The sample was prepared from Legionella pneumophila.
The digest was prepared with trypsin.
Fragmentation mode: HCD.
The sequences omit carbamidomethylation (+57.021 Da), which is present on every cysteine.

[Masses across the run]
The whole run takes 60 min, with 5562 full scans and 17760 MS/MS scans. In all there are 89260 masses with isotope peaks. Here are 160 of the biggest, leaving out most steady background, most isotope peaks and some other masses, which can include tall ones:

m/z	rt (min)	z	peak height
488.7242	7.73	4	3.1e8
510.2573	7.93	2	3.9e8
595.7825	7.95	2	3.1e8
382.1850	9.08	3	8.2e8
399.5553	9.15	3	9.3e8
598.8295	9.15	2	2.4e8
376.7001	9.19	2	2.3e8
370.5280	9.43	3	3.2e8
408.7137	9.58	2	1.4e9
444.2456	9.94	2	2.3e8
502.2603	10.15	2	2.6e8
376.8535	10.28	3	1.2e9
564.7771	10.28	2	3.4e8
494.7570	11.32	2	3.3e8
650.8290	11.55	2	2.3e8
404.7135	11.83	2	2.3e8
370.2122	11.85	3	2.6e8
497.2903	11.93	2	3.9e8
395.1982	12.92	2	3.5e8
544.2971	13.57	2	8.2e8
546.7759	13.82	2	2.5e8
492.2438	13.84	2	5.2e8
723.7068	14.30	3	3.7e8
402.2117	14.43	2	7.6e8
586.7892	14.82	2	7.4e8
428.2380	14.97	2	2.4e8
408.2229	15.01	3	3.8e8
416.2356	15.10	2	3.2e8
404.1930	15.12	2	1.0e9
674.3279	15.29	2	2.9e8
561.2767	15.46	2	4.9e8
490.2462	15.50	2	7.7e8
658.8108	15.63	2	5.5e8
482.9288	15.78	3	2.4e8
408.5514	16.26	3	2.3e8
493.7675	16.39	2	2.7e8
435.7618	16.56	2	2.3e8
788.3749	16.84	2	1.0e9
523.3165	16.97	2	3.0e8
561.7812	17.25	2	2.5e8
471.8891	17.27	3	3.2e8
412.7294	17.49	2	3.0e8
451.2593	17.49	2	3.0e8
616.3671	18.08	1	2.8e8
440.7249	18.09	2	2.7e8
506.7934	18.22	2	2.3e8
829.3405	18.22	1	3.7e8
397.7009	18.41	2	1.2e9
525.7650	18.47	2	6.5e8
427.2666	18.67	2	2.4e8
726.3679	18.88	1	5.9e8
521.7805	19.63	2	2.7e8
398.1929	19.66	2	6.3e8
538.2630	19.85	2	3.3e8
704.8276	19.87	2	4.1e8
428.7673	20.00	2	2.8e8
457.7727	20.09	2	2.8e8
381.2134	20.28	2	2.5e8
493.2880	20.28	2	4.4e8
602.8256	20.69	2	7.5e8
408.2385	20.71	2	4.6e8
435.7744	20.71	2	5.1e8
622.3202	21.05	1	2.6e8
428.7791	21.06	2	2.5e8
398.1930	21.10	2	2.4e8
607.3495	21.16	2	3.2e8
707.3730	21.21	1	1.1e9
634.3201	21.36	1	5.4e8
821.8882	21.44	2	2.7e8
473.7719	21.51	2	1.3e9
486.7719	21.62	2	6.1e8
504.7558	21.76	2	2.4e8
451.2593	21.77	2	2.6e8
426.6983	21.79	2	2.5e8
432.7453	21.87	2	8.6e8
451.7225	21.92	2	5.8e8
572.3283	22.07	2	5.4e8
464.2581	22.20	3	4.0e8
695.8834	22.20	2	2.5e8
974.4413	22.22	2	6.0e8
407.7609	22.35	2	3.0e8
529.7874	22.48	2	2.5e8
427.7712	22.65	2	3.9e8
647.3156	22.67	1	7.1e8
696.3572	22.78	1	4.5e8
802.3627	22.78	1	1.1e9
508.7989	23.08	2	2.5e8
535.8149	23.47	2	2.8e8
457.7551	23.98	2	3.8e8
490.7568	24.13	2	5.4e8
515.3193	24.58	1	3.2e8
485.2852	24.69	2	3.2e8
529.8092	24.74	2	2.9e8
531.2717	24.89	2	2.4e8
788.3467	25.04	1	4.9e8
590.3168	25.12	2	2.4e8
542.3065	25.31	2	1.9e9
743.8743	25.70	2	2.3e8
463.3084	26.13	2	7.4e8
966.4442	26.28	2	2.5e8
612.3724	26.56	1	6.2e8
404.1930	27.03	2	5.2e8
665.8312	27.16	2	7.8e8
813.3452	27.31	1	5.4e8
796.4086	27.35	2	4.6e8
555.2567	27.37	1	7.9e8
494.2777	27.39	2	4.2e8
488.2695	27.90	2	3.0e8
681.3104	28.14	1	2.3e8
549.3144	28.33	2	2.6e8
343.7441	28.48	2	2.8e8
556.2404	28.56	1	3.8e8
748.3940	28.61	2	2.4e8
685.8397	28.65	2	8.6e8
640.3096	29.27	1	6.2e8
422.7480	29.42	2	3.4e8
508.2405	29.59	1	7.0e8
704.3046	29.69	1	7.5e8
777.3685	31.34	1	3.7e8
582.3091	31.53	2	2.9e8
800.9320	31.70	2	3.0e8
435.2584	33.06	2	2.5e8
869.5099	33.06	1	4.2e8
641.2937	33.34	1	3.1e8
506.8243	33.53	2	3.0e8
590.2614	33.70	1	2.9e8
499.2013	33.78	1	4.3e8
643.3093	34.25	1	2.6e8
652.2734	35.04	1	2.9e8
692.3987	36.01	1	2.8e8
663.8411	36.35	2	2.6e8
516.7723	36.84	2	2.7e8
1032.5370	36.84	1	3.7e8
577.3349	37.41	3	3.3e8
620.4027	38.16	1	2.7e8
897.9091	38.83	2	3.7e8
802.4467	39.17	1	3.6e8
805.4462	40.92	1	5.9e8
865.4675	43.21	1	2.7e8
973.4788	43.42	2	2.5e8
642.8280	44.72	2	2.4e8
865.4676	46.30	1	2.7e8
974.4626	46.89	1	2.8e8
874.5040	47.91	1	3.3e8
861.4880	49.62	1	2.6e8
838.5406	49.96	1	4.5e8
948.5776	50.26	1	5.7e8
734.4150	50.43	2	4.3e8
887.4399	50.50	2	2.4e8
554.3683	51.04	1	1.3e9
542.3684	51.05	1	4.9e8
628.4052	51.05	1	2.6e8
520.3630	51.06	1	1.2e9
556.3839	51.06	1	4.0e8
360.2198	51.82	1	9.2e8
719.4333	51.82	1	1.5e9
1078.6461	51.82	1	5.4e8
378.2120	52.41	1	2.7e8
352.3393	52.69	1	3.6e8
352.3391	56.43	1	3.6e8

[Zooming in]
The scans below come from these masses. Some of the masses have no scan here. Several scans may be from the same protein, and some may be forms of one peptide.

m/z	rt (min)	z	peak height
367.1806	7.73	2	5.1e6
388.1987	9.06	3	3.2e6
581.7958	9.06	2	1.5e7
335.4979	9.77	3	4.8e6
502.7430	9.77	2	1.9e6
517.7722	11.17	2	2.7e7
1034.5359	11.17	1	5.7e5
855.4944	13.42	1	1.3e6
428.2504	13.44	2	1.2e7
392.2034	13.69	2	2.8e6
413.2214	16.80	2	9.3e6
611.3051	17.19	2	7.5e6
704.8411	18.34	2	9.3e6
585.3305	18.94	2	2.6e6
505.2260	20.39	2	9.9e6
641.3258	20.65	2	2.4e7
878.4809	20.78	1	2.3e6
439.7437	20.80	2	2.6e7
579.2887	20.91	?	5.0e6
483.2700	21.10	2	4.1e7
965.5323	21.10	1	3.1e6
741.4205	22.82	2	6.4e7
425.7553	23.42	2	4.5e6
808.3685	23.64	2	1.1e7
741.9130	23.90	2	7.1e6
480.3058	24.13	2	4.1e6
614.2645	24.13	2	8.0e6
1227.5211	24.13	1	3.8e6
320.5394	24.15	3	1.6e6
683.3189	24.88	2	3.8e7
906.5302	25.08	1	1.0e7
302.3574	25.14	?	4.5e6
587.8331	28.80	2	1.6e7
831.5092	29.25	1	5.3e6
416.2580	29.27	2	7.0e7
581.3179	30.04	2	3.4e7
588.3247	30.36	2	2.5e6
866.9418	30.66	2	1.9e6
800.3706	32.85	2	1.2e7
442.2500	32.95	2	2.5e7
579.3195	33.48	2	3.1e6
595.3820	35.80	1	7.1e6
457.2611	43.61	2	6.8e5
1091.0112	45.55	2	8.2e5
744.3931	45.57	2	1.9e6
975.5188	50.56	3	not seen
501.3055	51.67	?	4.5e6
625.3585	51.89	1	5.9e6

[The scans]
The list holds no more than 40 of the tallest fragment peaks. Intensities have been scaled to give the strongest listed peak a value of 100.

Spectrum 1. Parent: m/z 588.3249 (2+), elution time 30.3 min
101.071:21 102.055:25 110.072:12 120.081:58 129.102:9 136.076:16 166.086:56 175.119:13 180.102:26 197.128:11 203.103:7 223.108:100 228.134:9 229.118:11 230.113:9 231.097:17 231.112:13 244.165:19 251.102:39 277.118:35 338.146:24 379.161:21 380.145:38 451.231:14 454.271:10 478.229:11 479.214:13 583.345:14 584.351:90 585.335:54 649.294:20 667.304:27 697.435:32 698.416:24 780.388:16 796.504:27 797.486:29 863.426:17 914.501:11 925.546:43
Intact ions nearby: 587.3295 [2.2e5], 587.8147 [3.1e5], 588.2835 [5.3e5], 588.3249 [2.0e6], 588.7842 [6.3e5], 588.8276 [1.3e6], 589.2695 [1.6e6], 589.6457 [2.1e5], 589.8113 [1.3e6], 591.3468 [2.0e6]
Best hit: SYQ[Deamidated]VIPQLAR (very likely); else SYQVIPQ[Deamidated]LAR (long shot)
The peaks do not settle the modification site.
From: Multidrug resistance protein (lpg0720, Q5ZXL1)
Fragment annotation for the leading candidate: 223.108 (a2) | 584.351 (y5) | 925.546 (y8) | 251.102 (b2) | 380.145 (b3) | 697.435 (y6) | 796.504 (y7) | 101.071 (imm(Q)) | 136.076 (imm(Y)) | 479.214 (b4) | 175.119 (y1)

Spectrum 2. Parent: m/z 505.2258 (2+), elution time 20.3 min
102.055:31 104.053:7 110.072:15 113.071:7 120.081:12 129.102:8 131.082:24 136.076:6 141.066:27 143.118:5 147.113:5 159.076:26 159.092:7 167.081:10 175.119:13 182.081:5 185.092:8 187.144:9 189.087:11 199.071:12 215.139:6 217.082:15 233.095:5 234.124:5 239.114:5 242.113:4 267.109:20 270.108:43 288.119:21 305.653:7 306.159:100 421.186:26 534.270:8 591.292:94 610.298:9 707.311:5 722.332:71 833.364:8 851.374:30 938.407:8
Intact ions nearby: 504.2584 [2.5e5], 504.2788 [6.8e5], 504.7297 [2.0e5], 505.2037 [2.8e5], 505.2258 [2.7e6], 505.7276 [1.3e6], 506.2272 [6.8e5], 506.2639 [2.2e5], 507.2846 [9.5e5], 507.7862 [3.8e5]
Best hit: ASEMGLDMR (near certain)
From: Multidrug resistance protein (lpg0720, Q5ZXL1)
Fragment annotation: 306.159 (y2) | 591.292 (y5) | 722.332 (y6) | 270.108 (b3-H2O) | 102.055 (imm(E)) | 851.374 (y7) | 141.066 (b2-H2O) | 421.186 (y3) | 159.076 (b2) | 131.082 (a2) | 288.119 (b3) | 217.082 (int(SE)) | 175.119 (y1) | 199.071 (int(SE-H2O)) | 189.087 (int(SE-CO)) | 534.270 (y4) | 833.364 (y7-H2O) | 938.407 (y8) | 104.053 (imm(M))

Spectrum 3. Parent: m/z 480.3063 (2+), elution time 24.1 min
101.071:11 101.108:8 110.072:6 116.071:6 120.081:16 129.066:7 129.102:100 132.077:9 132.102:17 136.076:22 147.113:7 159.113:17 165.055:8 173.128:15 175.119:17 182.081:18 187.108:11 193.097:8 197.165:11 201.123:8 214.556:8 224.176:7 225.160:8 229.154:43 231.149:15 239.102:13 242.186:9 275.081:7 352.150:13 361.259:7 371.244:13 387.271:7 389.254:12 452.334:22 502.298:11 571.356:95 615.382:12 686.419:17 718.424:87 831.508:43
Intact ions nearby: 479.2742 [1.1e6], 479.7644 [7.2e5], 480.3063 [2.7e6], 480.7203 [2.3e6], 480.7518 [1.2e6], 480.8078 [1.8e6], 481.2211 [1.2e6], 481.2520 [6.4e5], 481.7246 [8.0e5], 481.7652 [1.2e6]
Best hit: KLFPSIVR (near certain)
From: Multidrug resistance protein (lpg0720, Q5ZXL1)
Fragment annotation: 571.356 (y5) | 718.424 (y6) | 831.508 (y7) | 686.419 (b6) | 175.119 (y1) | 120.081 (imm(F)) | 173.128 (int(SI-CO)) | 371.244 (b3-H2O) | 389.254 (b3) | 242.186 (b2) | 201.123 (int(SI)) | 225.160 (b2-NH3) | 101.108 (a1) | 224.176 (b2-H2O) | 387.271 (y3) | 361.259 (a3)

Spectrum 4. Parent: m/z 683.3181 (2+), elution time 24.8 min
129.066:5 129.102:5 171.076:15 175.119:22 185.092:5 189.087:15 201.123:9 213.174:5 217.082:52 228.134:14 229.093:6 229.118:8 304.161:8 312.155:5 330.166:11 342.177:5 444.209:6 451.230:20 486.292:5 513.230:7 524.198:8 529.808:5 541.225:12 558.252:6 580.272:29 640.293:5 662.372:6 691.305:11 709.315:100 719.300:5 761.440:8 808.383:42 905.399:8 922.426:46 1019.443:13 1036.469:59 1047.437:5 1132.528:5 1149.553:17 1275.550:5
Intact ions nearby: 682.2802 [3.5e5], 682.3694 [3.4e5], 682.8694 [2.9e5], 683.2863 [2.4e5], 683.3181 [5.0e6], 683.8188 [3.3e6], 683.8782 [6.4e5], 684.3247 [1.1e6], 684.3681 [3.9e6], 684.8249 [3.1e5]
Best hit: TDLNNVEEFER (near certain)
From: Multidrug resistance protein (lpg0720, Q5ZXL1)
Fragment annotation: 709.315 (y5) | 1036.469 (y8) | 217.082 (b2) | 922.426 (y7) | 808.383 (y6) | 580.272 (y4) | 175.119 (y1) | 451.230 (y3) | 1149.553 (y9) | 189.087 (a2) | 228.134 (int(LN)) | 1019.443 (y8-NH3) | 541.225 (b5-NH3) | 691.305 (y5-H2O) | 330.166 (b3) | 201.123 (int(DL-CO)) | 304.161 (y2) | 905.399 (y7-NH3) | 229.118 (int(DL)) | 558.252 (b5) | 229.093 (int(NN)) | 444.209 (b4) | 342.177 (int(LNN)) | 1132.528 (y9-NH3) | 312.155 (b3-H2O) | 640.293 (b6-NH3)

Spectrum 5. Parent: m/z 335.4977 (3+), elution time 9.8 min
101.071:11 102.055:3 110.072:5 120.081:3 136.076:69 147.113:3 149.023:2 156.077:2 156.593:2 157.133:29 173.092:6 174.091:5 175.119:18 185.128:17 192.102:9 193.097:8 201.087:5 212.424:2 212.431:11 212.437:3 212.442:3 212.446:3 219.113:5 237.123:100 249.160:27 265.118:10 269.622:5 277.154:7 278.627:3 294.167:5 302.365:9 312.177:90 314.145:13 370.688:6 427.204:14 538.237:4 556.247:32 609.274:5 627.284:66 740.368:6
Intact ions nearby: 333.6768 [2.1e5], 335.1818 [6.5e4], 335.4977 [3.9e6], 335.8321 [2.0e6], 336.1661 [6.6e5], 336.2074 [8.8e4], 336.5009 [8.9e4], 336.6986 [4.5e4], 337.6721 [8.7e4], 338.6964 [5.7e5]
Best hit: TYLAEDHR (near certain)
From: Multidrug resistance protein (lpg0720, Q5ZXL1)
Fragment annotation: 237.123 (a2) | 312.177 (y2) | 136.076 (imm(Y)) | 627.284 (y5) | 556.247 (y4) | 157.133 (int(LA-CO)) | 249.160 (int(YL-CO)) | 175.119 (y1) | 185.128 (int(LA)) | 427.204 (y3) | 314.145 (y5^2+) | 265.118 (b2) | 277.154 (int(YL)) | 370.688 (y6^2+) | 740.368 (y6) | 173.092 (int(AE-CO)) | 609.274 (y5-H2O) | 110.072 (imm(H)) | 201.087 (int(AE)) | 269.622 (y4-H2O^2+) | 294.167 (y2-H2O) | 538.237 (y4-H2O) | 102.055 (imm(E)) | 278.627 (y4^2+) | 156.593 (y2^2+)

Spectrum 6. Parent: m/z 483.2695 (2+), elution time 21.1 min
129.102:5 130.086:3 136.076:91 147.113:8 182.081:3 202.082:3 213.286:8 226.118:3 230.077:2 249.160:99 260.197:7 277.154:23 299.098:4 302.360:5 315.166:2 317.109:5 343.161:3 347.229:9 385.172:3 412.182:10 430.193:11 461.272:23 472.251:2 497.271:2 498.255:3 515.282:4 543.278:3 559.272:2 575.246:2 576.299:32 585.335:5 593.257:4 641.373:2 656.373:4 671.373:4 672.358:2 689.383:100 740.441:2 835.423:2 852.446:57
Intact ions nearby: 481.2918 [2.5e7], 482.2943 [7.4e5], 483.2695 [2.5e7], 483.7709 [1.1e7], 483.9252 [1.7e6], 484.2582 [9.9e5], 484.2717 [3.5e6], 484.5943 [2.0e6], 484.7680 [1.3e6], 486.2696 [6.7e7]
Best hit: IYIDNSLK (near certain)
From: Multidrug resistance protein (lpg0720, Q5ZXL1)
Fragment annotation: 689.383 (y6) | 249.160 (a2) | 136.076 (imm(Y)) | 852.446 (y7) | 576.299 (y5) | 461.272 (y4) | 277.154 (b2) | 430.193 (int(IDNS)) | 347.229 (y3) | 147.113 (y1) | 260.197 (y2) | 317.109 (int(DNS)) | 129.102 (y1-H2O) | 299.098 (int(DNS-H2O)) | 671.373 (y6-H2O) | 130.086 (y1-NH3) | 343.161 (int(IDN)) | 202.082 (int(NS)) | 230.077 (int(DN)) | 559.272 (y5-NH3) | 835.423 (y7-NH3) | 315.166 (int(NSL)) | 672.358 (y6-NH3)

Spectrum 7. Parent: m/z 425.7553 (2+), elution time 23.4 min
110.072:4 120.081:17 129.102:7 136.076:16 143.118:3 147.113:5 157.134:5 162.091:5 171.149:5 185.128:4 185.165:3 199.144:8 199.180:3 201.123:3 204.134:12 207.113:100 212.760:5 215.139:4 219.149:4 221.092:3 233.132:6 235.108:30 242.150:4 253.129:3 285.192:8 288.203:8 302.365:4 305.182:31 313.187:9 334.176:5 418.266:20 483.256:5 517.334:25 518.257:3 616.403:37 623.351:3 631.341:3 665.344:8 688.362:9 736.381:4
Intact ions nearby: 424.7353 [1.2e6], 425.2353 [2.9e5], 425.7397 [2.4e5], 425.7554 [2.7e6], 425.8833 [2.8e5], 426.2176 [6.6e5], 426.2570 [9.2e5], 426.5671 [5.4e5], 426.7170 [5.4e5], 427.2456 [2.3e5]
Best hit: SFVVITGK (near certain)
From: IcmF protein (icmF, O54529)
Fragment annotation: 207.113 (a2) | 616.403 (y6) | 305.182 (y3) | 235.108 (b2) | 517.334 (y5) | 418.266 (y4) | 120.081 (imm(F)) | 204.134 (y2) | 199.144 (int(VV)) | 129.102 (y1-H2O) | 147.113 (y1) | 334.176 (b3) | 171.149 (int(VV-CO)) | 215.139 (int(IT)) | 201.123 (y4-NH3^2+)

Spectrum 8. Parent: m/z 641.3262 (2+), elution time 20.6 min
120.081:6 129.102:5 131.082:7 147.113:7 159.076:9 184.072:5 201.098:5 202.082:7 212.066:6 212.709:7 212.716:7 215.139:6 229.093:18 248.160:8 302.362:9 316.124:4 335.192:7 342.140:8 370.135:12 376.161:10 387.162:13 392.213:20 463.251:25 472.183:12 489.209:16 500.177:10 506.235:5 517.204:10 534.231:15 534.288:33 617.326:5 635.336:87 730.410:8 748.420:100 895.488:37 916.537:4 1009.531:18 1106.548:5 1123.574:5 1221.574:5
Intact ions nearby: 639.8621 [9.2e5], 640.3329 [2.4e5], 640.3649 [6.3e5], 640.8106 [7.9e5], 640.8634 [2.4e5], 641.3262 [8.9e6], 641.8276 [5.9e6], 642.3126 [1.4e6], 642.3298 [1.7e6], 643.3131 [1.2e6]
Best hit: ASNNFLTAAGSTK (near certain)
From: Multidrug resistance protein (lpg0720, Q5ZXL1)
Fragment annotation: 748.420 (y8) | 635.336 (y7) | 895.488 (y9) | 534.288 (y6) | 463.251 (y5) | 392.213 (y4) | 1009.531 (y10) | 229.093 (int(NN)) | 534.231 (b5) | 387.162 (b4) | 370.135 (b4-NH3) | 517.204 (b5-NH3) | 376.161 (int(NNF)) | 159.076 (b2) | 248.160 (y2) | 730.410 (y8-H2O) | 335.192 (y3) | 131.082 (a2) | 202.082 (int(SN)) | 147.113 (y1) | 215.139 (int(LT)) | 120.081 (imm(F)) | 506.235 (a5) | 1123.574 (y11) | 129.102 (y1-H2O) | 201.098 (int(NN-CO)) | 617.326 (y7-H2O) | 1106.548 (y11-NH3) | 184.072 (int(SN-H2O)) | 316.124 (int(SNN))

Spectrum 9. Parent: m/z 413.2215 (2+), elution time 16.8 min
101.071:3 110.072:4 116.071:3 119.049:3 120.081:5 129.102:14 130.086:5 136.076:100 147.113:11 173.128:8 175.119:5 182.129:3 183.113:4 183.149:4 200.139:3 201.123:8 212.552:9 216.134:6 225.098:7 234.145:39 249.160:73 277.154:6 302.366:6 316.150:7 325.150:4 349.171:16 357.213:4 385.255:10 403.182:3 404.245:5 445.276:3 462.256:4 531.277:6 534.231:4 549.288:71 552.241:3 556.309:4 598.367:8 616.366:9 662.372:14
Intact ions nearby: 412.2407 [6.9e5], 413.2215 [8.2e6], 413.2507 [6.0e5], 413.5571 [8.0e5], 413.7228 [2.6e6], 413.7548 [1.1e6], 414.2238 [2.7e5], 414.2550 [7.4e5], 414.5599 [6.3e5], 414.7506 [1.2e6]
Best hit: YISLDSK (near certain)
From: Multidrug resistance protein (lpg0720, Q5ZXL1)
Fragment annotation: 136.076 (imm(Y)) | 249.160 (a2) | 549.288 (y5) | 234.145 (y2) | 349.171 (y3) | 129.102 (y1-H2O) | 662.372 (y6) | 147.113 (y1) | 173.128 (int(IS-CO)) | 201.123 (int(IS)) | 316.150 (int(SLD)) | 277.154 (b2) | 531.277 (y5-H2O) | 216.134 (y2-H2O) | 130.086 (y1-NH3) | 183.113 (int(IS-H2O)) | 462.256 (y4) | 403.182 (int(SLDS))

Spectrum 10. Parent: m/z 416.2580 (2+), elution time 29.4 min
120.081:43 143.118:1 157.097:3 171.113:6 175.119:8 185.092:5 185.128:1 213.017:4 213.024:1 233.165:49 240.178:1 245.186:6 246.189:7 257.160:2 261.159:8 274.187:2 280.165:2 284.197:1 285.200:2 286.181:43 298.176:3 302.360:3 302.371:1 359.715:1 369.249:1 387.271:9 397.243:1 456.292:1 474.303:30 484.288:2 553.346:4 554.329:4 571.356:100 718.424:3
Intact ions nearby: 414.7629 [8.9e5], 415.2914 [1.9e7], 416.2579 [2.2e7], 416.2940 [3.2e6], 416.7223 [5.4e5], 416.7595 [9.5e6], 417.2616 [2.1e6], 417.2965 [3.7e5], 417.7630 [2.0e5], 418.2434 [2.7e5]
Against scan 3, the neutral mass is about 128.10 Da lighter. The peaks in common include scan 3's y1, y3, y5 and y6. Moved by the same mass: scan 3's b3 to 261.159 (b2 here).
Best hit: LFPSIVR (near certain)
From: Multidrug resistance protein (lpg0720, Q5ZXL1)
Fragment annotation: 571.356 (y5) | 233.165 (a2) | 120.081 (imm(F)) | 286.181 (y5^2+) | 474.303 (y4) | 387.271 (y3) | 175.119 (y1) | 261.159 (b2) | 185.092 (int(PS)) | 554.329 (y5-NH3) | 553.346 (y5-H2O) | 298.176 (int(PSI)) | 157.097 (int(PS-CO)) | 718.424 (y6) | 274.187 (y2) | 257.160 (y2-NH3) | 280.165 (int(PSI-H2O)) | 359.715 (y6^2+) | 397.243 (int(PSIV)) | 456.292 (y4-H2O)

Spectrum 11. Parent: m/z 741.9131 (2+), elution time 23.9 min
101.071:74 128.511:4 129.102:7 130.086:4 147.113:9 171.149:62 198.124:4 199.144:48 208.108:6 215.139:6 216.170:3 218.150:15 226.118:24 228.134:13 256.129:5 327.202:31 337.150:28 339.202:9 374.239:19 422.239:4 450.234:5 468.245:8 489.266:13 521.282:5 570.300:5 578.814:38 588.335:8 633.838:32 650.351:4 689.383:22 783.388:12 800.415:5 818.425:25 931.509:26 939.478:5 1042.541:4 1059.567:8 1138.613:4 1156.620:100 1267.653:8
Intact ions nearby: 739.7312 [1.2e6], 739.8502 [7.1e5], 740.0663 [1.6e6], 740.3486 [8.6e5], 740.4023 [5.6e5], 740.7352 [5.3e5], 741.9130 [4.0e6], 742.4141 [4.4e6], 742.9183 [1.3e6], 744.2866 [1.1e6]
Best hit: VVQPQLQ[Deamidated]TVDGVAK (near certain)
From: Multidrug resistance protein (lpg0720, Q5ZXL1)
Fragment annotation: 1156.620 (y11) | 101.071 (imm(Q)) | 171.149 (a2) | 199.144 (b2) | 578.814 (y11^2+) | 633.838 (y12-H2O^2+) | 327.202 (b3) | 931.509 (y9) | 818.425 (y8) | 226.118 (int(QP)) | 689.383 (y7) | 374.239 (y4) | 218.150 (y2) | 228.134 (int(VQ)) | 489.266 (y5) | 339.202 (int(PQL)) | 147.113 (y1) | 468.245 (int(PQLQ[Deamidated])) | 588.335 (y6) | 1267.653 (y12-NH3) | 1059.567 (y10) | 129.102 (y1-H2O) | 570.300 (y11-NH3^2+) | 521.282 (y10-H2O^2+) | 800.415 (y8-H2O) | 198.124 (int(QP-CO)) | 1138.613 (y11-H2O) | 1042.541 (y10-NH3) | 130.086 (y1-NH3)

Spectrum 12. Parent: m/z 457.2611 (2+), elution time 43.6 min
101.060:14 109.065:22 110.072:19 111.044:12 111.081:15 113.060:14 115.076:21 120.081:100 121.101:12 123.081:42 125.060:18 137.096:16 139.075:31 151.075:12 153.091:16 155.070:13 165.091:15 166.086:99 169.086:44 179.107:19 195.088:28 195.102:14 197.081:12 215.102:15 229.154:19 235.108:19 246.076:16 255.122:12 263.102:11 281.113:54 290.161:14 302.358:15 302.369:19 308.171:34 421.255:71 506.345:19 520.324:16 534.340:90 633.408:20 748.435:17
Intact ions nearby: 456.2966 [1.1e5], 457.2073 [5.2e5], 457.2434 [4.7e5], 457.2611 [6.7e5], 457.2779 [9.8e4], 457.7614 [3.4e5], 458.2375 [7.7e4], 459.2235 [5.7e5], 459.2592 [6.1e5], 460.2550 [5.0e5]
Best hit: HGILIVDF (near certain)
From: Multidrug resistance protein (lpg0720, Q5ZXL1)
Fragment annotation: 120.081 (imm(F)) | 166.086 (y1) | 534.340 (b5) | 421.255 (b4) | 281.113 (y2) | 308.171 (b3) | 195.088 (b2) | 633.408 (b6) | 506.345 (a5) | 110.072 (imm(H)) | 748.435 (b7) | 215.102 (int(VD)) | 290.161 (b3-H2O) | 263.102 (y2-H2O)

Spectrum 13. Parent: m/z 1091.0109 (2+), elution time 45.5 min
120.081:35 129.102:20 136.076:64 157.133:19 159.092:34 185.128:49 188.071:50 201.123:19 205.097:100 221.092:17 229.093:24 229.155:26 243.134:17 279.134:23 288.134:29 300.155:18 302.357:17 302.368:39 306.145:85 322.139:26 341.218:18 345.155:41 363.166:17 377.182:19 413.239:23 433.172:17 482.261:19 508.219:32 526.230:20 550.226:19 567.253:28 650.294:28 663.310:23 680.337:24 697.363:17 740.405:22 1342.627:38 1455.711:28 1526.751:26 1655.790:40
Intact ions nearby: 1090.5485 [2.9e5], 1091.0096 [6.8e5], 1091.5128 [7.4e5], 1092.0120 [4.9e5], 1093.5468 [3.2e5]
Best hit: LALDSIEGNHYELAEYGTW (near certain)
From: IcmF protein (icmF, O54529)
Fragment annotation: 205.097 (y1) | 306.145 (y2) | 136.076 (imm(Y)) | 185.128 (b2) | 345.155 (y3-H2O) | 1655.790 (b15) | 1342.627 (b12) | 159.092 (imm(W)) | 508.219 (y4-H2O) | 288.134 (y2-H2O) | 1455.711 (b13) | 322.139 (int(YGT)) | 1526.751 (b14) | 413.239 (b4) | 663.310 (b12-NH3^2+) | 526.230 (y4) | 482.261 (b5-H2O) | 157.133 (a2) | 201.123 (int(SI)) | 300.155 (int(ALD)) | 363.166 (y3) | 221.092 (int(YG)) | 243.134 (int(IE))

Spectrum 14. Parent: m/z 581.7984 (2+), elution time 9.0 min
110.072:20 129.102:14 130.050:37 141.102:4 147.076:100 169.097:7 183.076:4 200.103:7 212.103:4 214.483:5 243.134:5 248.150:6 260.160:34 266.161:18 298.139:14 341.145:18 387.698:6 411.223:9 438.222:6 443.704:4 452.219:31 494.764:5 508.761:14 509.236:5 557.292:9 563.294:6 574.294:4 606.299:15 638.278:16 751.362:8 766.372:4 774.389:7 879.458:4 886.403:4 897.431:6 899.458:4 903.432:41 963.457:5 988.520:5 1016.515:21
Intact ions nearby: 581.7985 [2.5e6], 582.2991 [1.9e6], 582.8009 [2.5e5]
Best hit: HKPNEPAEIQ (near certain)
From: Multidrug resistance protein (lpg0720, Q5ZXL1)
Fragment annotation: 147.076 (y1) | 903.432 (b8) | 130.050 (y1-NH3) | 260.160 (y2) | 452.219 (b8^2+) | 1016.515 (b9) | 110.072 (imm(H)) | 341.145 (int(PNE)) | 266.161 (b2) | 638.278 (int(PNEPAE)) | 606.299 (b5) | 298.139 (int(EPA)) | 508.761 (b9^2+) | 411.223 (int(PAEI)) | 557.292 (y5) | 169.097 (int(PA)) | 774.389 (b7) | 387.698 (b7^2+) | 248.150 (b2-H2O) | 897.431 (y8) | 243.134 (y2-NH3) | 988.520 (a9) | 509.236 (int(PNEPA)) | 212.103 (int(PN)) | 886.403 (b8-NH3) | 443.704 (b8-NH3^2+) | 141.102 (int(PA-CO))

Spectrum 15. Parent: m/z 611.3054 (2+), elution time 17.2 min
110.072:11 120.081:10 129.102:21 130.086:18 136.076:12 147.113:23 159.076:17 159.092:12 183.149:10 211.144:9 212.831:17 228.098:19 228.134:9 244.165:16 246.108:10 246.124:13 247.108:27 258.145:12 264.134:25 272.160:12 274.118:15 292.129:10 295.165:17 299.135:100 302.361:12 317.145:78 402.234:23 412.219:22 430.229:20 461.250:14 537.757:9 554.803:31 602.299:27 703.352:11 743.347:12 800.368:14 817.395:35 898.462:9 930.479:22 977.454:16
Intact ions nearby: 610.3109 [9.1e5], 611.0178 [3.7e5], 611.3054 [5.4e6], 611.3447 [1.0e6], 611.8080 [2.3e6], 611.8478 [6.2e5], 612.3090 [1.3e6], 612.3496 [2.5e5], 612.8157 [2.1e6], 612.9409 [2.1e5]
Best hit: QYINNQWQK (near certain)
From: IcmF protein (icmF, O54529)
Fragment annotation: 817.395 (y6) | 602.299 (prec-H2O^2+) | 264.134 (a2) | 147.113 (y1) | 930.479 (y7) | 129.102 (y1-H2O) | 130.086 (y1-NH3) | 274.118 (b2-H2O) | 461.250 (y3) | 800.368 (y6-NH3) | 159.092 (imm(W)) | 258.145 (y2-NH3) | 136.076 (imm(Y)) | 743.347 (b6-H2O) | 703.352 (y5) | 292.129 (b2)

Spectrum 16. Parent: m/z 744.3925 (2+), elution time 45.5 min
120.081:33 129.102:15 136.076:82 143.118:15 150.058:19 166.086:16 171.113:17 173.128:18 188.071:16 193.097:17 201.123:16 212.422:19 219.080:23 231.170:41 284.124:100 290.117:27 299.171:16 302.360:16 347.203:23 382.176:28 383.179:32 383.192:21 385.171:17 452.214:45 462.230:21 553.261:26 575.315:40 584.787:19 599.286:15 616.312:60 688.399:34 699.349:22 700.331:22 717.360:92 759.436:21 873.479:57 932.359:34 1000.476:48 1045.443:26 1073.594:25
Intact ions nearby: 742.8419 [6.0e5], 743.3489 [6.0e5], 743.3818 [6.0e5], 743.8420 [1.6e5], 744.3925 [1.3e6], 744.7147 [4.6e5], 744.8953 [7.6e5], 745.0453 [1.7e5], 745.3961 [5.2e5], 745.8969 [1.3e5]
Best hit: M[Oxidation]AALNVTPADVSAVL (very likely)
From: Multidrug resistance protein (lpg0720, Q5ZXL1)
Fragment annotation: 284.124 (int(PAD)) | 717.360 (b7) | 616.312 (b6) | 1000.476 (b10) | 231.170 (y2) | 290.117 (b3) | 219.080 (b2) | 700.331 (b7-NH3) | 699.349 (b7-H2O) | 383.192 (int(PADV)) | 385.171 (int(TPAD)) | 299.171 (int(ALN)) | 599.286 (b6-NH3)

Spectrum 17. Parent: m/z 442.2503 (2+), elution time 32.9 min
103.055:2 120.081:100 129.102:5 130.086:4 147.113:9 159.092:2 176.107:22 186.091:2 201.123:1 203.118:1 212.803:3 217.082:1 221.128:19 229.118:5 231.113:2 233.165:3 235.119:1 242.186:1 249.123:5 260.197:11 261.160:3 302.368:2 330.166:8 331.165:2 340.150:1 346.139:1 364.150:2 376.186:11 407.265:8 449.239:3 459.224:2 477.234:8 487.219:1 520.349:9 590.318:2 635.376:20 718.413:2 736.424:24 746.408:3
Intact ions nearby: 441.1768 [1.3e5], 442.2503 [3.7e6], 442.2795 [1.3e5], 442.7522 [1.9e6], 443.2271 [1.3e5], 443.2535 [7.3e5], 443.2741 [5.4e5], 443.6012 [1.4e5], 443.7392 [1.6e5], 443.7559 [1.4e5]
Best hit: FTDLFIK (near certain)
From: Multidrug resistance protein (lpg0720, Q5ZXL1)
Fragment annotation: 120.081 (imm(F)) | 736.424 (y6) | 635.376 (y5) | 221.128 (a2) | 260.197 (y2) | 376.186 (int(DLF)) | 147.113 (y1) | 520.349 (y4) | 477.234 (b4) | 330.166 (int(TDL)) | 407.265 (y3) | 129.102 (y1-H2O) | 229.118 (int(DL)) | 249.123 (b2) | 130.086 (y1-NH3) | 449.239 (a4) | 261.160 (int(LF)) | 233.165 (int(LF-CO)) | 364.150 (b3) | 459.224 (b4-H2O) | 231.113 (b2-H2O) | 718.413 (y6-H2O) | 242.186 (y2-H2O) | 201.123 (int(DL-CO)) | 217.082 (int(TD)) | 346.139 (b3-H2O)

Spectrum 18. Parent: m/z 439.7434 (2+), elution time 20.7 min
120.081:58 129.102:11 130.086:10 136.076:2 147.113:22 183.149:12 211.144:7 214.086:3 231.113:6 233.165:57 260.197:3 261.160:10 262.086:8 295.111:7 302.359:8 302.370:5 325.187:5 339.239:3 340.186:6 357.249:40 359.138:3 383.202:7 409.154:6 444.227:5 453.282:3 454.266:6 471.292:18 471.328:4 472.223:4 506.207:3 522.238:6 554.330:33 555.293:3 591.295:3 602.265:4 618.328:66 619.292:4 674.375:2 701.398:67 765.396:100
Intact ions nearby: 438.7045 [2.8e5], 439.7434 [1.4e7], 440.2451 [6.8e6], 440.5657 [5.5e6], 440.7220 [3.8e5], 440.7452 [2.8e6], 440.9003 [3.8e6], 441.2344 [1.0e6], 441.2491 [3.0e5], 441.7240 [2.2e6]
Best hit: IFM[Oxidation]NPIK (near certain)
From: Multidrug resistance protein (lpg0720, Q5ZXL1)
Fragment annotation: 765.396 (y6) | 701.398 (y6-CH4SO) | 618.328 (y5) | 120.081 (imm(F)) | 233.165 (a2) | 357.249 (y3) | 554.330 (y5-CH4SO) | 147.113 (y1) | 471.292 (y4) | 183.149 (int(PI-CO)) | 129.102 (y1-H2O) | 130.086 (y1-NH3) | 261.160 (b2) | 262.086 (int(M[Oxidation]N)) | 383.202 (y6^2+) | 211.144 (int(PI)) | 295.111 (int(FM[Oxidation])) | 522.238 (b4) | 409.154 (int(FM[Oxidation]N)) | 454.266 (y4-NH3) | 325.187 (int(NPI)) | 472.223 (int(M[Oxidation]NPI)) | 602.265 (b5-NH3) | 619.292 (b5) | 555.293 (b5-CH4SO) | 591.295 (a5) | 339.239 (y3-H2O) | 359.138 (int(M[Oxidation]NP)) | 506.207 (int(FM[Oxidation]NP)) | 453.282 (y4-H2O) | 260.197 (y2)

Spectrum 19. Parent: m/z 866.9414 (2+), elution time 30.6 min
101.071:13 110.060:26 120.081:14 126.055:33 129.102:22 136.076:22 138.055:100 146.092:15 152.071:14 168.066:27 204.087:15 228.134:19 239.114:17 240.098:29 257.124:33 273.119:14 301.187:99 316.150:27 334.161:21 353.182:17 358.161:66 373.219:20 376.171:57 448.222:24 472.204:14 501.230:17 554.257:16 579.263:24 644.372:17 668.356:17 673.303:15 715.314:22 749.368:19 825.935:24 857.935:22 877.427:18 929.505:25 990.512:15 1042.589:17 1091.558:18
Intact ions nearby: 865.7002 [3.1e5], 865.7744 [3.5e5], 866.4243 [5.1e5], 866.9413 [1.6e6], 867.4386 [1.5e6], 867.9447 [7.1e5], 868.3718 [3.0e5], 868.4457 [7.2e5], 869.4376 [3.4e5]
Best hit: QQLNSATIQAVMM[Oxidation]PGK (very likely)
From: Multidrug resistance protein (lpg0720, Q5ZXL1)
Fragment annotation: 301.187 (y3) | 257.124 (b2) | 240.098 (b2-NH3) | 579.263 (y5) | 448.222 (y4) | 857.935 (prec-H2O^2+) | 129.102 (y1-H2O) | 749.368 (y7) | 1091.558 (y10) | 877.427 (y8) | 239.114 (b2-H2O) | 353.182 (b3-NH3) | 554.257 (b5-NH3) | 990.512 (y9) | 273.119 (int(NSA)) | 101.071 (a1)

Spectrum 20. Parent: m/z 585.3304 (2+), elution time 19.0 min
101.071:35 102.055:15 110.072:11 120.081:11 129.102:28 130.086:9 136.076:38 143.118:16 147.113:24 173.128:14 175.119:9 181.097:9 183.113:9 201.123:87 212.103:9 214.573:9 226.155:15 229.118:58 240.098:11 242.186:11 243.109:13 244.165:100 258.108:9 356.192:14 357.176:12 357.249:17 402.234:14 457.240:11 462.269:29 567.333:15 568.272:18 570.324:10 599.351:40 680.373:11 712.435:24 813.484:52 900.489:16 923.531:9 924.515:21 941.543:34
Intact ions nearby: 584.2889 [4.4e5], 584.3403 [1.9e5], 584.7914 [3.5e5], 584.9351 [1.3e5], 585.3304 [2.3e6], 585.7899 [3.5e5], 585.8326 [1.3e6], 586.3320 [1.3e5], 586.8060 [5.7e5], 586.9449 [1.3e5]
Best hit: VQ[Deamidated]QTLNQLPK (near certain)
From: Multidrug resistance protein (lpg0720, Q5ZXL1)
Fragment annotation: 244.165 (y2) | 201.123 (a2) | 229.118 (b2) | 813.484 (y7) | 599.351 (y5) | 101.071 (imm(Q)) | 941.543 (y8) | 462.269 (y8-H2O^2+) | 129.102 (y1-H2O) | 712.435 (y6) | 147.113 (y1) | 924.515 (y8-NH3) | 357.249 (y3) | 226.155 (y2-H2O) | 356.192 (int(LNQ)) | 243.109 (int(NQ)) | 357.176 (b3) | 457.240 (int(QTLN)) | 258.108 (int(Q[Deamidated]Q)) | 923.531 (y8-H2O) | 130.086 (y1-NH3)

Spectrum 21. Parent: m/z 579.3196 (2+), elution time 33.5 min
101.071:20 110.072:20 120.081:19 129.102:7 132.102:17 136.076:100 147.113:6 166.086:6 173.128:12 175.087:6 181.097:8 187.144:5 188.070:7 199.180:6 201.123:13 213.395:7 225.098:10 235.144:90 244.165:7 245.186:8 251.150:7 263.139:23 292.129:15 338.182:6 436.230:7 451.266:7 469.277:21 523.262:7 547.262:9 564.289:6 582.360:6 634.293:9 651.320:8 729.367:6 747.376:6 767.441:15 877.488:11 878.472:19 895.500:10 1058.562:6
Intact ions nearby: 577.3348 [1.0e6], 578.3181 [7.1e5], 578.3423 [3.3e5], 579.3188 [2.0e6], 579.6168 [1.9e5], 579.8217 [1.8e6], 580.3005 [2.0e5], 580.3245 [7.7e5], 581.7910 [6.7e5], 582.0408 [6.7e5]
Best hit: VYQNALHSIL (toss-up); else VYQNALHSLL (toss-up)
These differ only by I and L, which have the same mass.
From: Multidrug resistance protein (lpg0720, Q5ZXL1)
Fragment annotation for the leading candidate: 136.076 (imm(Y)) | 235.144 (a2) | 263.139 (b2) | 469.277 (y4) | 101.071 (imm(Q)) | 110.072 (imm(H)) | 878.472 (y8-NH3) | 132.102 (y1) | 292.129 (int(YQ)) | 767.441 (y7) | 201.123 (int(SI)) | 173.128 (int(SI-CO)) | 877.488 (y8-H2O) | 225.098 (int(HS)) | 895.500 (y8) | 245.186 (y2) | 451.266 (y4-H2O) | 251.150 (int(LH)) | 436.230 (int(NALH)) | 1058.562 (y9) | 338.182 (int(LHS)) | 582.360 (y5)

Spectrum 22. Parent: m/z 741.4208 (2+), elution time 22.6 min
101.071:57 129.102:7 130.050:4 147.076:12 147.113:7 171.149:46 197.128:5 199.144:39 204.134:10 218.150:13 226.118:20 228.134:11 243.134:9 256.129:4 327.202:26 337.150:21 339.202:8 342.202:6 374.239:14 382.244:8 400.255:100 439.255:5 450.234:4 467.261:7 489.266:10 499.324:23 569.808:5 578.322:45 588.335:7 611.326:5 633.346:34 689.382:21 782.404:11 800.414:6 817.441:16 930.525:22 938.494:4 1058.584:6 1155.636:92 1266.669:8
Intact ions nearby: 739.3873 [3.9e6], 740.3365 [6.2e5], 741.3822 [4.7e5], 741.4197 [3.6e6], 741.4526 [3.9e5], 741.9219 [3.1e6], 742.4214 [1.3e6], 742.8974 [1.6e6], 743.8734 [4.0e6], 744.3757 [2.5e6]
Relative to scan 11, the neutral mass is about 0.98 Da lighter. Recurring here: scan 11's b2, b3, y1, y2, y4, y5, y6 and y7. Moved by the same mass, divided by the ion's charge: scan 11's y8 to 817.441, y9 to 930.525, y10 to 1058.584, y11 to 1155.636, y11^2+ to 578.322.
Best hit: VVQPQLQTVDGVAK (near certain)
From: Multidrug resistance protein (lpg0720, Q5ZXL1)
Fragment annotation: 1155.636 (y11) | 101.071 (imm(Q)) | 171.149 (a2) | 578.322 (y11^2+) | 199.144 (b2) | 633.346 (y12-H2O^2+) | 327.202 (b3) | 930.525 (y9) | 689.382 (y7) | 226.118 (int(QP)) | 817.441 (y8) | 374.239 (y4) | 218.150 (y2) | 228.134 (int(VQ)) | 489.266 (y5) | 339.202 (int(PQL)) | 1266.669 (y12-NH3) | 129.102 (y1-H2O) | 467.261 (int(QPQL)) | 147.113 (y1) | 588.335 (y6) | 1058.584 (y10) | 800.414 (y8-NH3) | 569.808 (y11-NH3^2+)

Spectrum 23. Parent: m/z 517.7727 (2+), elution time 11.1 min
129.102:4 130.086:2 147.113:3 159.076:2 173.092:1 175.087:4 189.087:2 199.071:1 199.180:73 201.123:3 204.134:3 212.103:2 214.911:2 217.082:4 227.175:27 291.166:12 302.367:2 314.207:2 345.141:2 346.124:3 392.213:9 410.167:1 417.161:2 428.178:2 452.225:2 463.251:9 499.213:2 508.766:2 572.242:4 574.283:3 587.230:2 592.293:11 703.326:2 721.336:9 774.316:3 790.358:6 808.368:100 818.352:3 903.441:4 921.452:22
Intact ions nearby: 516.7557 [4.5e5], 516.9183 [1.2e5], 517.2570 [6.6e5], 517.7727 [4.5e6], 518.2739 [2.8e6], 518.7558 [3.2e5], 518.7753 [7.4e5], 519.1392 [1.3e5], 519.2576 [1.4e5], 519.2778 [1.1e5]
Best hit: ILSEEATSGK (near certain)
From: Multidrug resistance protein (lpg0720, Q5ZXL1)
Fragment annotation: 808.368 (y8) | 199.180 (a2) | 227.175 (b2) | 921.452 (y9) | 291.166 (y3) | 592.293 (y6) | 392.213 (y4) | 463.251 (y5) | 721.336 (y7) | 790.358 (y8-H2O) | 217.082 (int(SE)) | 129.102 (y1-H2O) | 903.441 (y9-H2O) | 147.113 (y1) | 201.123 (int(LS)) | 346.124 (int(SEE)) | 204.134 (y2) | 574.283 (y6-H2O) | 417.161 (int(SEEA)) | 189.087 (int(TS)) | 130.086 (y1-NH3) | 314.207 (b3) | 508.766 (prec-H2O^2+) | 452.225 (y9-H2O^2+) | 703.326 (y7-H2O) | 199.071 (int(SE-H2O)) | 173.092 (int(AT))

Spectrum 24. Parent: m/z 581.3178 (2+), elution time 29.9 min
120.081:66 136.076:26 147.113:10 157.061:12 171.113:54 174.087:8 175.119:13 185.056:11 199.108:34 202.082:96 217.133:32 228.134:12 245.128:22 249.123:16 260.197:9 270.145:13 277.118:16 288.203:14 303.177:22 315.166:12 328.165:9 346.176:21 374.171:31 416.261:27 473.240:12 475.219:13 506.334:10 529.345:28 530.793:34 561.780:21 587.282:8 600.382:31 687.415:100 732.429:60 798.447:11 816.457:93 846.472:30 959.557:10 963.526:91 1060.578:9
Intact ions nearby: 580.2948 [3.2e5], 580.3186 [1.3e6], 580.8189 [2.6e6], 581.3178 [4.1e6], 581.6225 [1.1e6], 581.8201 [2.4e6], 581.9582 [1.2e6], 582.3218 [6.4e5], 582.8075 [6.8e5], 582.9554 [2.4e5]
Best hit: TPFESAIIGAR (near certain)
From: Multidrug resistance protein (lpg0720, Q5ZXL1)
Fragment annotation: 687.415 (y7) | 816.457 (y8) | 963.526 (y9) | 120.081 (imm(F)) | 171.113 (a2) | 530.793 (y10^2+) | 199.108 (b2) | 217.133 (int(PF-CO)) | 374.171 (int(PFE)) | 600.382 (y6) | 529.345 (y5) | 416.261 (y4) | 303.177 (y3) | 245.128 (int(PF)) | 346.176 (b3) | 277.118 (int(FE)) | 249.123 (int(FE-CO)) | 475.219 (b4) | 175.119 (y1) | 798.447 (y8-H2O) | 1060.578 (y10) | 328.165 (b3-H2O)

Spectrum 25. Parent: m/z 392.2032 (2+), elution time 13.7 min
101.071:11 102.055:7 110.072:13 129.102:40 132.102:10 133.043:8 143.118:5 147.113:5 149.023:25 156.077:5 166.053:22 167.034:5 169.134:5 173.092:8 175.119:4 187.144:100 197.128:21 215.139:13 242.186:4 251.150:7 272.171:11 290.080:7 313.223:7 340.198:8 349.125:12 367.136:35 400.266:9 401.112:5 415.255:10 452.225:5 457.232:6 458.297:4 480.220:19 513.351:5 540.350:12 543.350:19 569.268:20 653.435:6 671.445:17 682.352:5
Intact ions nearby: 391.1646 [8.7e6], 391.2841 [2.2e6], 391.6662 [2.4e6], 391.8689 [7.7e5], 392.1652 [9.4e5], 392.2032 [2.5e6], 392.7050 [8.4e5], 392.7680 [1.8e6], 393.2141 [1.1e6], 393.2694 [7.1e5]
Best hit: TLNDHIA (very likely)
From: IcmF protein (icmF, O54529)
Fragment annotation: 187.144 (a2) | 367.136 (int(NDH)) | 197.128 (b2-H2O) | 569.268 (y5) | 480.220 (int(LNDH)) | 110.072 (imm(H)) | 215.139 (b2) | 340.198 (y3) | 682.352 (y6)

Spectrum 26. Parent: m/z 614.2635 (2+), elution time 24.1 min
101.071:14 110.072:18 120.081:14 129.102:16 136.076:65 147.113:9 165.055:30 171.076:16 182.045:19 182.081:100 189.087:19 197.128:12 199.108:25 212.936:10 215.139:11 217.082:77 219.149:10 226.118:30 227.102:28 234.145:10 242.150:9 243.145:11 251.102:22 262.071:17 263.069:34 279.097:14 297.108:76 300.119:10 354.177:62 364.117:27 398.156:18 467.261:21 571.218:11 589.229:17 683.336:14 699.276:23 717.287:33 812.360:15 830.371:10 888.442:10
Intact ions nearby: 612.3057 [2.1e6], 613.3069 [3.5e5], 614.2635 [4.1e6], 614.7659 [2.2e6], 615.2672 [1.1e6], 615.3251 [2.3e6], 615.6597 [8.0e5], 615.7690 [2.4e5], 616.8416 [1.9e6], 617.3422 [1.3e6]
Best hit: DM[Oxidation]TPQQITDY (near certain)
From: Multidrug resistance protein (lpg0720, Q5ZXL1)
Fragment annotation: 182.081 (y1) | 217.082 (int(TD)) | 297.108 (y2) | 136.076 (imm(Y)) | 354.177 (int(PQQ)) | 263.069 (b2) | 717.287 (b6) | 226.118 (int(PQ)) | 364.117 (b3) | 199.108 (int(TP)) | 699.276 (b6-H2O) | 467.261 (int(PQQI)) | 189.087 (int(TD-CO)) | 398.156 (y3) | 589.229 (b5) | 812.360 (b7-H2O) | 683.336 (int(PQQITD)) | 279.097 (y2-H2O) | 101.071 (imm(Q)) | 197.128 (int(IT-H2O)) | 215.139 (int(IT)) | 571.218 (b5-H2O) | 830.371 (b7) | 300.119 (b3-CH4SO) | 242.150 (int(QI))

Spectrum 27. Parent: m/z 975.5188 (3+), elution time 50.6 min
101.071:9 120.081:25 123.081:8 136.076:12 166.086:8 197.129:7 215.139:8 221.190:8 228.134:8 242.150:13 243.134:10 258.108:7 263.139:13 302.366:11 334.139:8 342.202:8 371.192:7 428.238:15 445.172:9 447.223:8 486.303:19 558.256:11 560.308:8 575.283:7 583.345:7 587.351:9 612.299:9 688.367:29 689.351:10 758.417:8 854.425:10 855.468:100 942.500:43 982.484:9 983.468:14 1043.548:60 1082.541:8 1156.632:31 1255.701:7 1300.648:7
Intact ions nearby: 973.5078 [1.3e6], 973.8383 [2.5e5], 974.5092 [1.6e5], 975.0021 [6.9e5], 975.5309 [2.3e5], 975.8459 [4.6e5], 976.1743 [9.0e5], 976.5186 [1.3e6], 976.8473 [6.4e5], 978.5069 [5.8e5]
Best hit: LQGEFLPSLANELEQVITSPGNTPITR (very likely)
From: IcmF protein (icmF, O54529)
Fragment annotation: 855.468 (y8) | 1043.548 (y10) | 942.500 (y9) | 1156.632 (y11) | 688.367 (b6) | 120.081 (imm(F)) | 486.303 (y4) | 428.238 (y8^2+) | 242.150 (b2) | 558.256 (b5-NH3) | 243.134 (int(EL)) | 587.351 (y5) | 101.071 (imm(Q)) | 612.299 (int(PSLANE)) | 447.223 (int(GEFL)) | 215.139 (int(IT)) | 758.417 (y7) | 334.139 (int(GEF)) | 228.134 (int(QV)) | 371.192 (int(LEQ)) | 575.283 (b5) | 1255.701 (y12) | 197.129 (int(IT-H2O)) | 258.108 (int(EQ))

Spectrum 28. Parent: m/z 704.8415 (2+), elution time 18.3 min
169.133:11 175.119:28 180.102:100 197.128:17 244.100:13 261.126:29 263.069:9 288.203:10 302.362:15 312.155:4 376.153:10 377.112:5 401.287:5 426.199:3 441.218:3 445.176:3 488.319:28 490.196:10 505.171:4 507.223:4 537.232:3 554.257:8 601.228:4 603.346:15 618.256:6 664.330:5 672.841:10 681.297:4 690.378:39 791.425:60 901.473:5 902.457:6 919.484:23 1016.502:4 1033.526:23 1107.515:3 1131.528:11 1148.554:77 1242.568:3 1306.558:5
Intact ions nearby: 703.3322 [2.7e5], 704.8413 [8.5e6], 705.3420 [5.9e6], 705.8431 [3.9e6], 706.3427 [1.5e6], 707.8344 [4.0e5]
Best hit: LM[Oxidation]DNQTSDSLIR (near certain)
From: IcmF protein (icmF, O54529)
Fragment annotation: 1148.554 (y10) | 791.425 (y7) | 690.378 (y6) | 261.126 (b2) | 488.319 (y4) | 175.119 (y1) | 1033.526 (y9) | 919.484 (y8) | 197.128 (b2-CH4SO) | 603.346 (y5) | 1131.528 (y10-NH3) | 672.841 (prec-CH4SO^2+) | 376.153 (b3) | 288.203 (y2) | 490.196 (b4) | 263.069 (int(M[Oxidation]D)) | 554.257 (b5-CH4SO) | 618.256 (b5) | 902.457 (y8-NH3) | 401.287 (y3) | 377.112 (int(M[Oxidation]DN)) | 901.473 (y8-H2O) | 312.155 (b3-CH4SO) | 505.171 (int(M[Oxidation]DNQ)) | 1016.502 (y9-NH3) | 601.228 (b5-NH3) | 426.199 (b4-CH4SO)

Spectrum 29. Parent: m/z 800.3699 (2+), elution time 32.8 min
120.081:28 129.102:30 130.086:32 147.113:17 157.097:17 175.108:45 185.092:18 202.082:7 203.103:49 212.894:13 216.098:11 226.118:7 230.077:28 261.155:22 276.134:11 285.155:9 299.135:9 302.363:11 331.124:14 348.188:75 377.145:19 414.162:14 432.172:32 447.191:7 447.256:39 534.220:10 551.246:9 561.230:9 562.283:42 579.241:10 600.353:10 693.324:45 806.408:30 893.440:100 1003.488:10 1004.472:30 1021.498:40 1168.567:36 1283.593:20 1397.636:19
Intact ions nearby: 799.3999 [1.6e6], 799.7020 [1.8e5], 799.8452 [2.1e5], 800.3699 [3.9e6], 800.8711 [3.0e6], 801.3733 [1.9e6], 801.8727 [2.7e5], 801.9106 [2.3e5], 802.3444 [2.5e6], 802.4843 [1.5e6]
Best hit: TTNDFQSLMDVSNK (near certain)
From: Multidrug resistance protein (lpg0720, Q5ZXL1)
Fragment annotation: 893.440 (y8) | 348.188 (y3) | 203.103 (b2) | 693.324 (y6) | 175.108 (a2) | 562.283 (y5) | 1021.498 (y9) | 447.256 (y4) | 1168.567 (y10) | 130.086 (y1-NH3) | 432.172 (b4) | 806.408 (y7) | 1004.472 (y9-NH3) | 129.102 (y1-H2O) | 120.081 (imm(F)) | 230.077 (int(ND)) | 261.155 (y2) | 1283.593 (y11) | 1397.636 (y12) | 377.145 (int(NDF)) | 185.092 (b2-H2O) | 147.113 (y1) | 414.162 (b4-H2O) | 331.124 (int(TND)) | 276.134 (int(FQ)) | 216.098 (int(TN)) | 579.241 (b5) | 1003.488 (y9-H2O) | 551.246 (a5) | 561.230 (b5-H2O) | 299.135 (b3-H2O) | 202.082 (int(SN)) | 447.191 (int(SLMD))

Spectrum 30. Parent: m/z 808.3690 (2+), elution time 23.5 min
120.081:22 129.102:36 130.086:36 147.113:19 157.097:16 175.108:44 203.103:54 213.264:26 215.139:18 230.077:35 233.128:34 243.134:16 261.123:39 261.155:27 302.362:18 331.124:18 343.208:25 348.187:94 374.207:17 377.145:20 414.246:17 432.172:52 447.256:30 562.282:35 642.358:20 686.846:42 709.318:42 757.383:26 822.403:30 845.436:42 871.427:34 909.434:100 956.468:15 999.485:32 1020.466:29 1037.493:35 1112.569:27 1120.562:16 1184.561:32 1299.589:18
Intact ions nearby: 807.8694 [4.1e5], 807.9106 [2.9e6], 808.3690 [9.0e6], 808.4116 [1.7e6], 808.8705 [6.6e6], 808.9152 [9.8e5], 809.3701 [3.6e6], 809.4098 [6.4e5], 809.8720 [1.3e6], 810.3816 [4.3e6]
Against scan 29, the neutral mass is about 16.00 Da heavier. Shared peaks include scan 29's b2, b4, y1, y2, y3, y4 and y5. Shifted by that mass: that scan's y6 to 709.318, y7 to 822.403, y8 to 909.434, y9 to 1037.493, y10 to 1184.561.
Best hit: TTNDFQSLM[Oxidation]DVSNK (near certain)
From: Multidrug resistance protein (lpg0720, Q5ZXL1)
Fragment annotation: 909.434 (y8) | 348.187 (y3) | 203.103 (b2) | 432.172 (b4) | 175.108 (a2) | 845.436 (y8-CH4SO) | 709.318 (y6) | 130.086 (y1-NH3) | 129.102 (y1-H2O) | 230.077 (int(ND)) | 1037.493 (y9) | 562.282 (y5) | 1184.561 (y10) | 822.403 (y7) | 447.256 (y4) | 1020.466 (y9-NH3) | 261.155 (y2) | 120.081 (imm(F)) | 377.145 (int(NDF)) | 147.113 (y1) | 331.124 (int(TND)) | 1299.589 (y11) | 1120.562 (y10-CH4SO)
Looks chimeric with: IEPYLQNDEVAPAR, 2+, precursor 807.91. Ions: 243.134 (b2) | 343.208 (y3) | 414.246 (y4) | 642.358 (y6) | 757.383 (y7) | 871.427 (y8) | 999.485 (y9) | 1112.569 (y10)

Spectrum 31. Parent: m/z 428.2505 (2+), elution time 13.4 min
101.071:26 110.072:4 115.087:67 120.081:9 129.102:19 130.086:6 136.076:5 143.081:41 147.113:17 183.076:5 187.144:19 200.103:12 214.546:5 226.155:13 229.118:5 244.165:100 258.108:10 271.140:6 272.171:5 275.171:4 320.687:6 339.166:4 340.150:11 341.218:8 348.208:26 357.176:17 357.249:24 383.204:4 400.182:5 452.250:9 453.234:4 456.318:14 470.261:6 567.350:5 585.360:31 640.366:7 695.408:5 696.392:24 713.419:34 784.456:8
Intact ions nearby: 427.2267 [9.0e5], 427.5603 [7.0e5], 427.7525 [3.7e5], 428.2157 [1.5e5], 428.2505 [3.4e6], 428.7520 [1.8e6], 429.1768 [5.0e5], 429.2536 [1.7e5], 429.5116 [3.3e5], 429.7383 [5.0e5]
Best hit: AAQEVLPK (near certain)
From: Multidrug resistance protein (lpg0720, Q5ZXL1)
Fragment annotation: 244.165 (y2) | 115.087 (a2) | 143.081 (b2) | 713.419 (y6) | 585.360 (y5) | 348.208 (y6-H2O^2+) | 101.071 (imm(Q)) | 696.392 (y6-NH3) | 357.249 (y3) | 129.102 (y1-H2O) | 357.176 (int(QEV)) | 147.113 (y1) | 456.318 (y4) | 226.155 (y2-H2O) | 200.103 (int(AQ)) | 258.108 (int(QE)) | 784.456 (y7) | 130.086 (y1-NH3) | 470.261 (int(QEVL)) | 271.140 (b3) | 400.182 (b4) | 695.408 (y6-H2O) | 567.350 (y5-H2O) | 229.118 (int(EV)) | 339.166 (int(QEV-H2O))

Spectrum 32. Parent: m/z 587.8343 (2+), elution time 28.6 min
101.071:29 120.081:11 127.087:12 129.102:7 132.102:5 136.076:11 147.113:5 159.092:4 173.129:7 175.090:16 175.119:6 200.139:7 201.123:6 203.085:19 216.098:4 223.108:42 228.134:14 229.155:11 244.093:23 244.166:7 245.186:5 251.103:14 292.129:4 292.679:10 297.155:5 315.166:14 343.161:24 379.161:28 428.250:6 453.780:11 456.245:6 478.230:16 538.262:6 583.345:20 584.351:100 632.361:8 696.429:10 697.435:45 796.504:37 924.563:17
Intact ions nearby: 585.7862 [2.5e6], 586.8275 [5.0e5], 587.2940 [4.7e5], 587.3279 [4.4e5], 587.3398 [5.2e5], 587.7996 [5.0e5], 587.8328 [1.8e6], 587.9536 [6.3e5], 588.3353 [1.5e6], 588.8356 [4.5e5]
Relative to scan 1, the neutral mass is about 0.98 Da lighter. Shared peaks include scan 1's b2, y1, y5, y6 and y7. Moved by the same mass: that scan's b3 to 379.161, b4 to 478.230, y8 to 924.563.
Best hit: SYQVIPQLAR (near certain)
From: Multidrug resistance protein (lpg0720, Q5ZXL1)
Fragment annotation: 584.351 (y5) | 697.435 (y6) | 223.108 (a2) | 796.504 (y7) | 101.071 (imm(Q)) | 379.161 (b3) | 924.563 (y8) | 478.230 (b4) | 251.103 (b2) | 228.134 (int(QV)) | 136.076 (imm(Y)) | 292.679 (y5^2+) | 200.139 (int(QV-CO)) | 175.119 (y1) | 292.129 (int(YQ))

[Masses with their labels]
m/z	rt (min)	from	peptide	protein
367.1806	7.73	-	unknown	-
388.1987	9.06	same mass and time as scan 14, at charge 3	HKPNEPAEIQ	Multidrug resistance protein (Q5ZXL1)
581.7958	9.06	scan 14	HKPNEPAEIQ	Multidrug resistance protein (Q5ZXL1)
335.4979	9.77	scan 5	TYLAEDHR	Multidrug resistance protein (Q5ZXL1)
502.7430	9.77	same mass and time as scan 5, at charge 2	TYLAEDHR	Multidrug resistance protein (Q5ZXL1)
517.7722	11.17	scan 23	ILSEEATSGK	Multidrug resistance protein (Q5ZXL1)
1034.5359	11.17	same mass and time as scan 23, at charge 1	ILSEEATSGK	Multidrug resistance protein (Q5ZXL1)
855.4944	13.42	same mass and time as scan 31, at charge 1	AAQEVLPK	Multidrug resistance protein (Q5ZXL1)
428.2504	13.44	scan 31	AAQEVLPK	Multidrug resistance protein (Q5ZXL1)
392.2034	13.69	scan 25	TLNDHIA	icmF
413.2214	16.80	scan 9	YISLDSK	Multidrug resistance protein (Q5ZXL1)
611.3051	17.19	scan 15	QYINNQWQK	icmF
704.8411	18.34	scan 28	LM[Oxidation]DNQTSDSLIR	icmF
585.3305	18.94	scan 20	VQ[Deamidated]QTLNQLPK	Multidrug resistance protein (Q5ZXL1)
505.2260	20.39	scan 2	ASEMGLDMR	Multidrug resistance protein (Q5ZXL1)
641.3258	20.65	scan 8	ASNNFLTAAGSTK	Multidrug resistance protein (Q5ZXL1)
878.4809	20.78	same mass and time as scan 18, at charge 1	IFM[Oxidation]NPIK	Multidrug resistance protein (Q5ZXL1)
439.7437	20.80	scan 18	IFM[Oxidation]NPIK	Multidrug resistance protein (Q5ZXL1)
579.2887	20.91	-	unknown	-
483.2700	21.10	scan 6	IYIDNSLK	Multidrug resistance protein (Q5ZXL1)
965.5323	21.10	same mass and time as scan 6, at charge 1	IYIDNSLK	Multidrug resistance protein (Q5ZXL1)
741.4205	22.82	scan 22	VVQPQLQTVDGVAK	Multidrug resistance protein (Q5ZXL1)
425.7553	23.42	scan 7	SFVVITGK	icmF
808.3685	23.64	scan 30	TTNDFQSLM[Oxidation]DVSNK	Multidrug resistance protein (Q5ZXL1)
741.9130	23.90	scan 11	VVQPQLQ[Deamidated]TVDGVAK	Multidrug resistance protein (Q5ZXL1)
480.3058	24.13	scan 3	KLFPSIVR	Multidrug resistance protein (Q5ZXL1)
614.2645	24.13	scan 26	DM[Oxidation]TPQQITDY	Multidrug resistance protein (Q5ZXL1)
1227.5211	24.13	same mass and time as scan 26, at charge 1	DM[Oxidation]TPQQITDY	Multidrug resistance protein (Q5ZXL1)
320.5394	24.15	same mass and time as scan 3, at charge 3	KLFPSIVR	Multidrug resistance protein (Q5ZXL1)
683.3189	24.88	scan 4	TDLNNVEEFER	Multidrug resistance protein (Q5ZXL1)
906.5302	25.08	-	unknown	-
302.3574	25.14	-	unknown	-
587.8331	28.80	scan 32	SYQVIPQLAR	Multidrug resistance protein (Q5ZXL1)
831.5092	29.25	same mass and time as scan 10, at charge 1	LFPSIVR	Multidrug resistance protein (Q5ZXL1)
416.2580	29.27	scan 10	LFPSIVR	Multidrug resistance protein (Q5ZXL1)
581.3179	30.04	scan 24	TPFESAIIGAR	Multidrug resistance protein (Q5ZXL1)
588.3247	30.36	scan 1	SYQ[Deamidated]VIPQLAR (site uncertain)	Multidrug resistance protein (Q5ZXL1)
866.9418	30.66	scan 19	QQLNSATIQAVMM[Oxidation]PGK	Multidrug resistance protein (Q5ZXL1)
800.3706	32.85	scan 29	TTNDFQSLMDVSNK	Multidrug resistance protein (Q5ZXL1)
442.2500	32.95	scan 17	FTDLFIK	Multidrug resistance protein (Q5ZXL1)
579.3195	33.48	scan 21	VYQNALHSIL (I or L uncertain)	Multidrug resistance protein (Q5ZXL1)
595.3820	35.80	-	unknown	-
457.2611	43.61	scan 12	HGILIVDF	Multidrug resistance protein (Q5ZXL1)
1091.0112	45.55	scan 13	LALDSIEGNHYELAEYGTW	icmF
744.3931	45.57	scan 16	M[Oxidation]AALNVTPADVSAVL	Multidrug resistance protein (Q5ZXL1)
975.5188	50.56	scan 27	LQGEFLPSLANELEQVITSPGNTPITR	icmF
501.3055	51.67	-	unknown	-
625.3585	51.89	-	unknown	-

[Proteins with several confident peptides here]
- Scans 1, 2, 3, 4, 5, 6, 8, 9, 10, 11, 12, 14, 16, 17, 18, 19, 20, 21, 22, 23, 24, 26, 29, 30, 31 and 32: 23 peptides of Multidrug resistance protein (lpg0720, Q5ZXL1). These scans cover residues 3-9, 112-121, 140-156, 160-173, 186-220, 232-242, 301-308, 418-428, 488-497, 512-521, 659-672, 684-691, 706-714, 738-747, 790-805, 817-824, 912-919 and 998-1015 of its 1015 residues.
- Scans 7, 13, 15, 25, 27 and 28: 6 peptides of IcmF protein (icmF, O54529). These scans cover residues 27-34, 407-433, 743-751, 874-885, 895-913 and 967-973 of its 973 residues.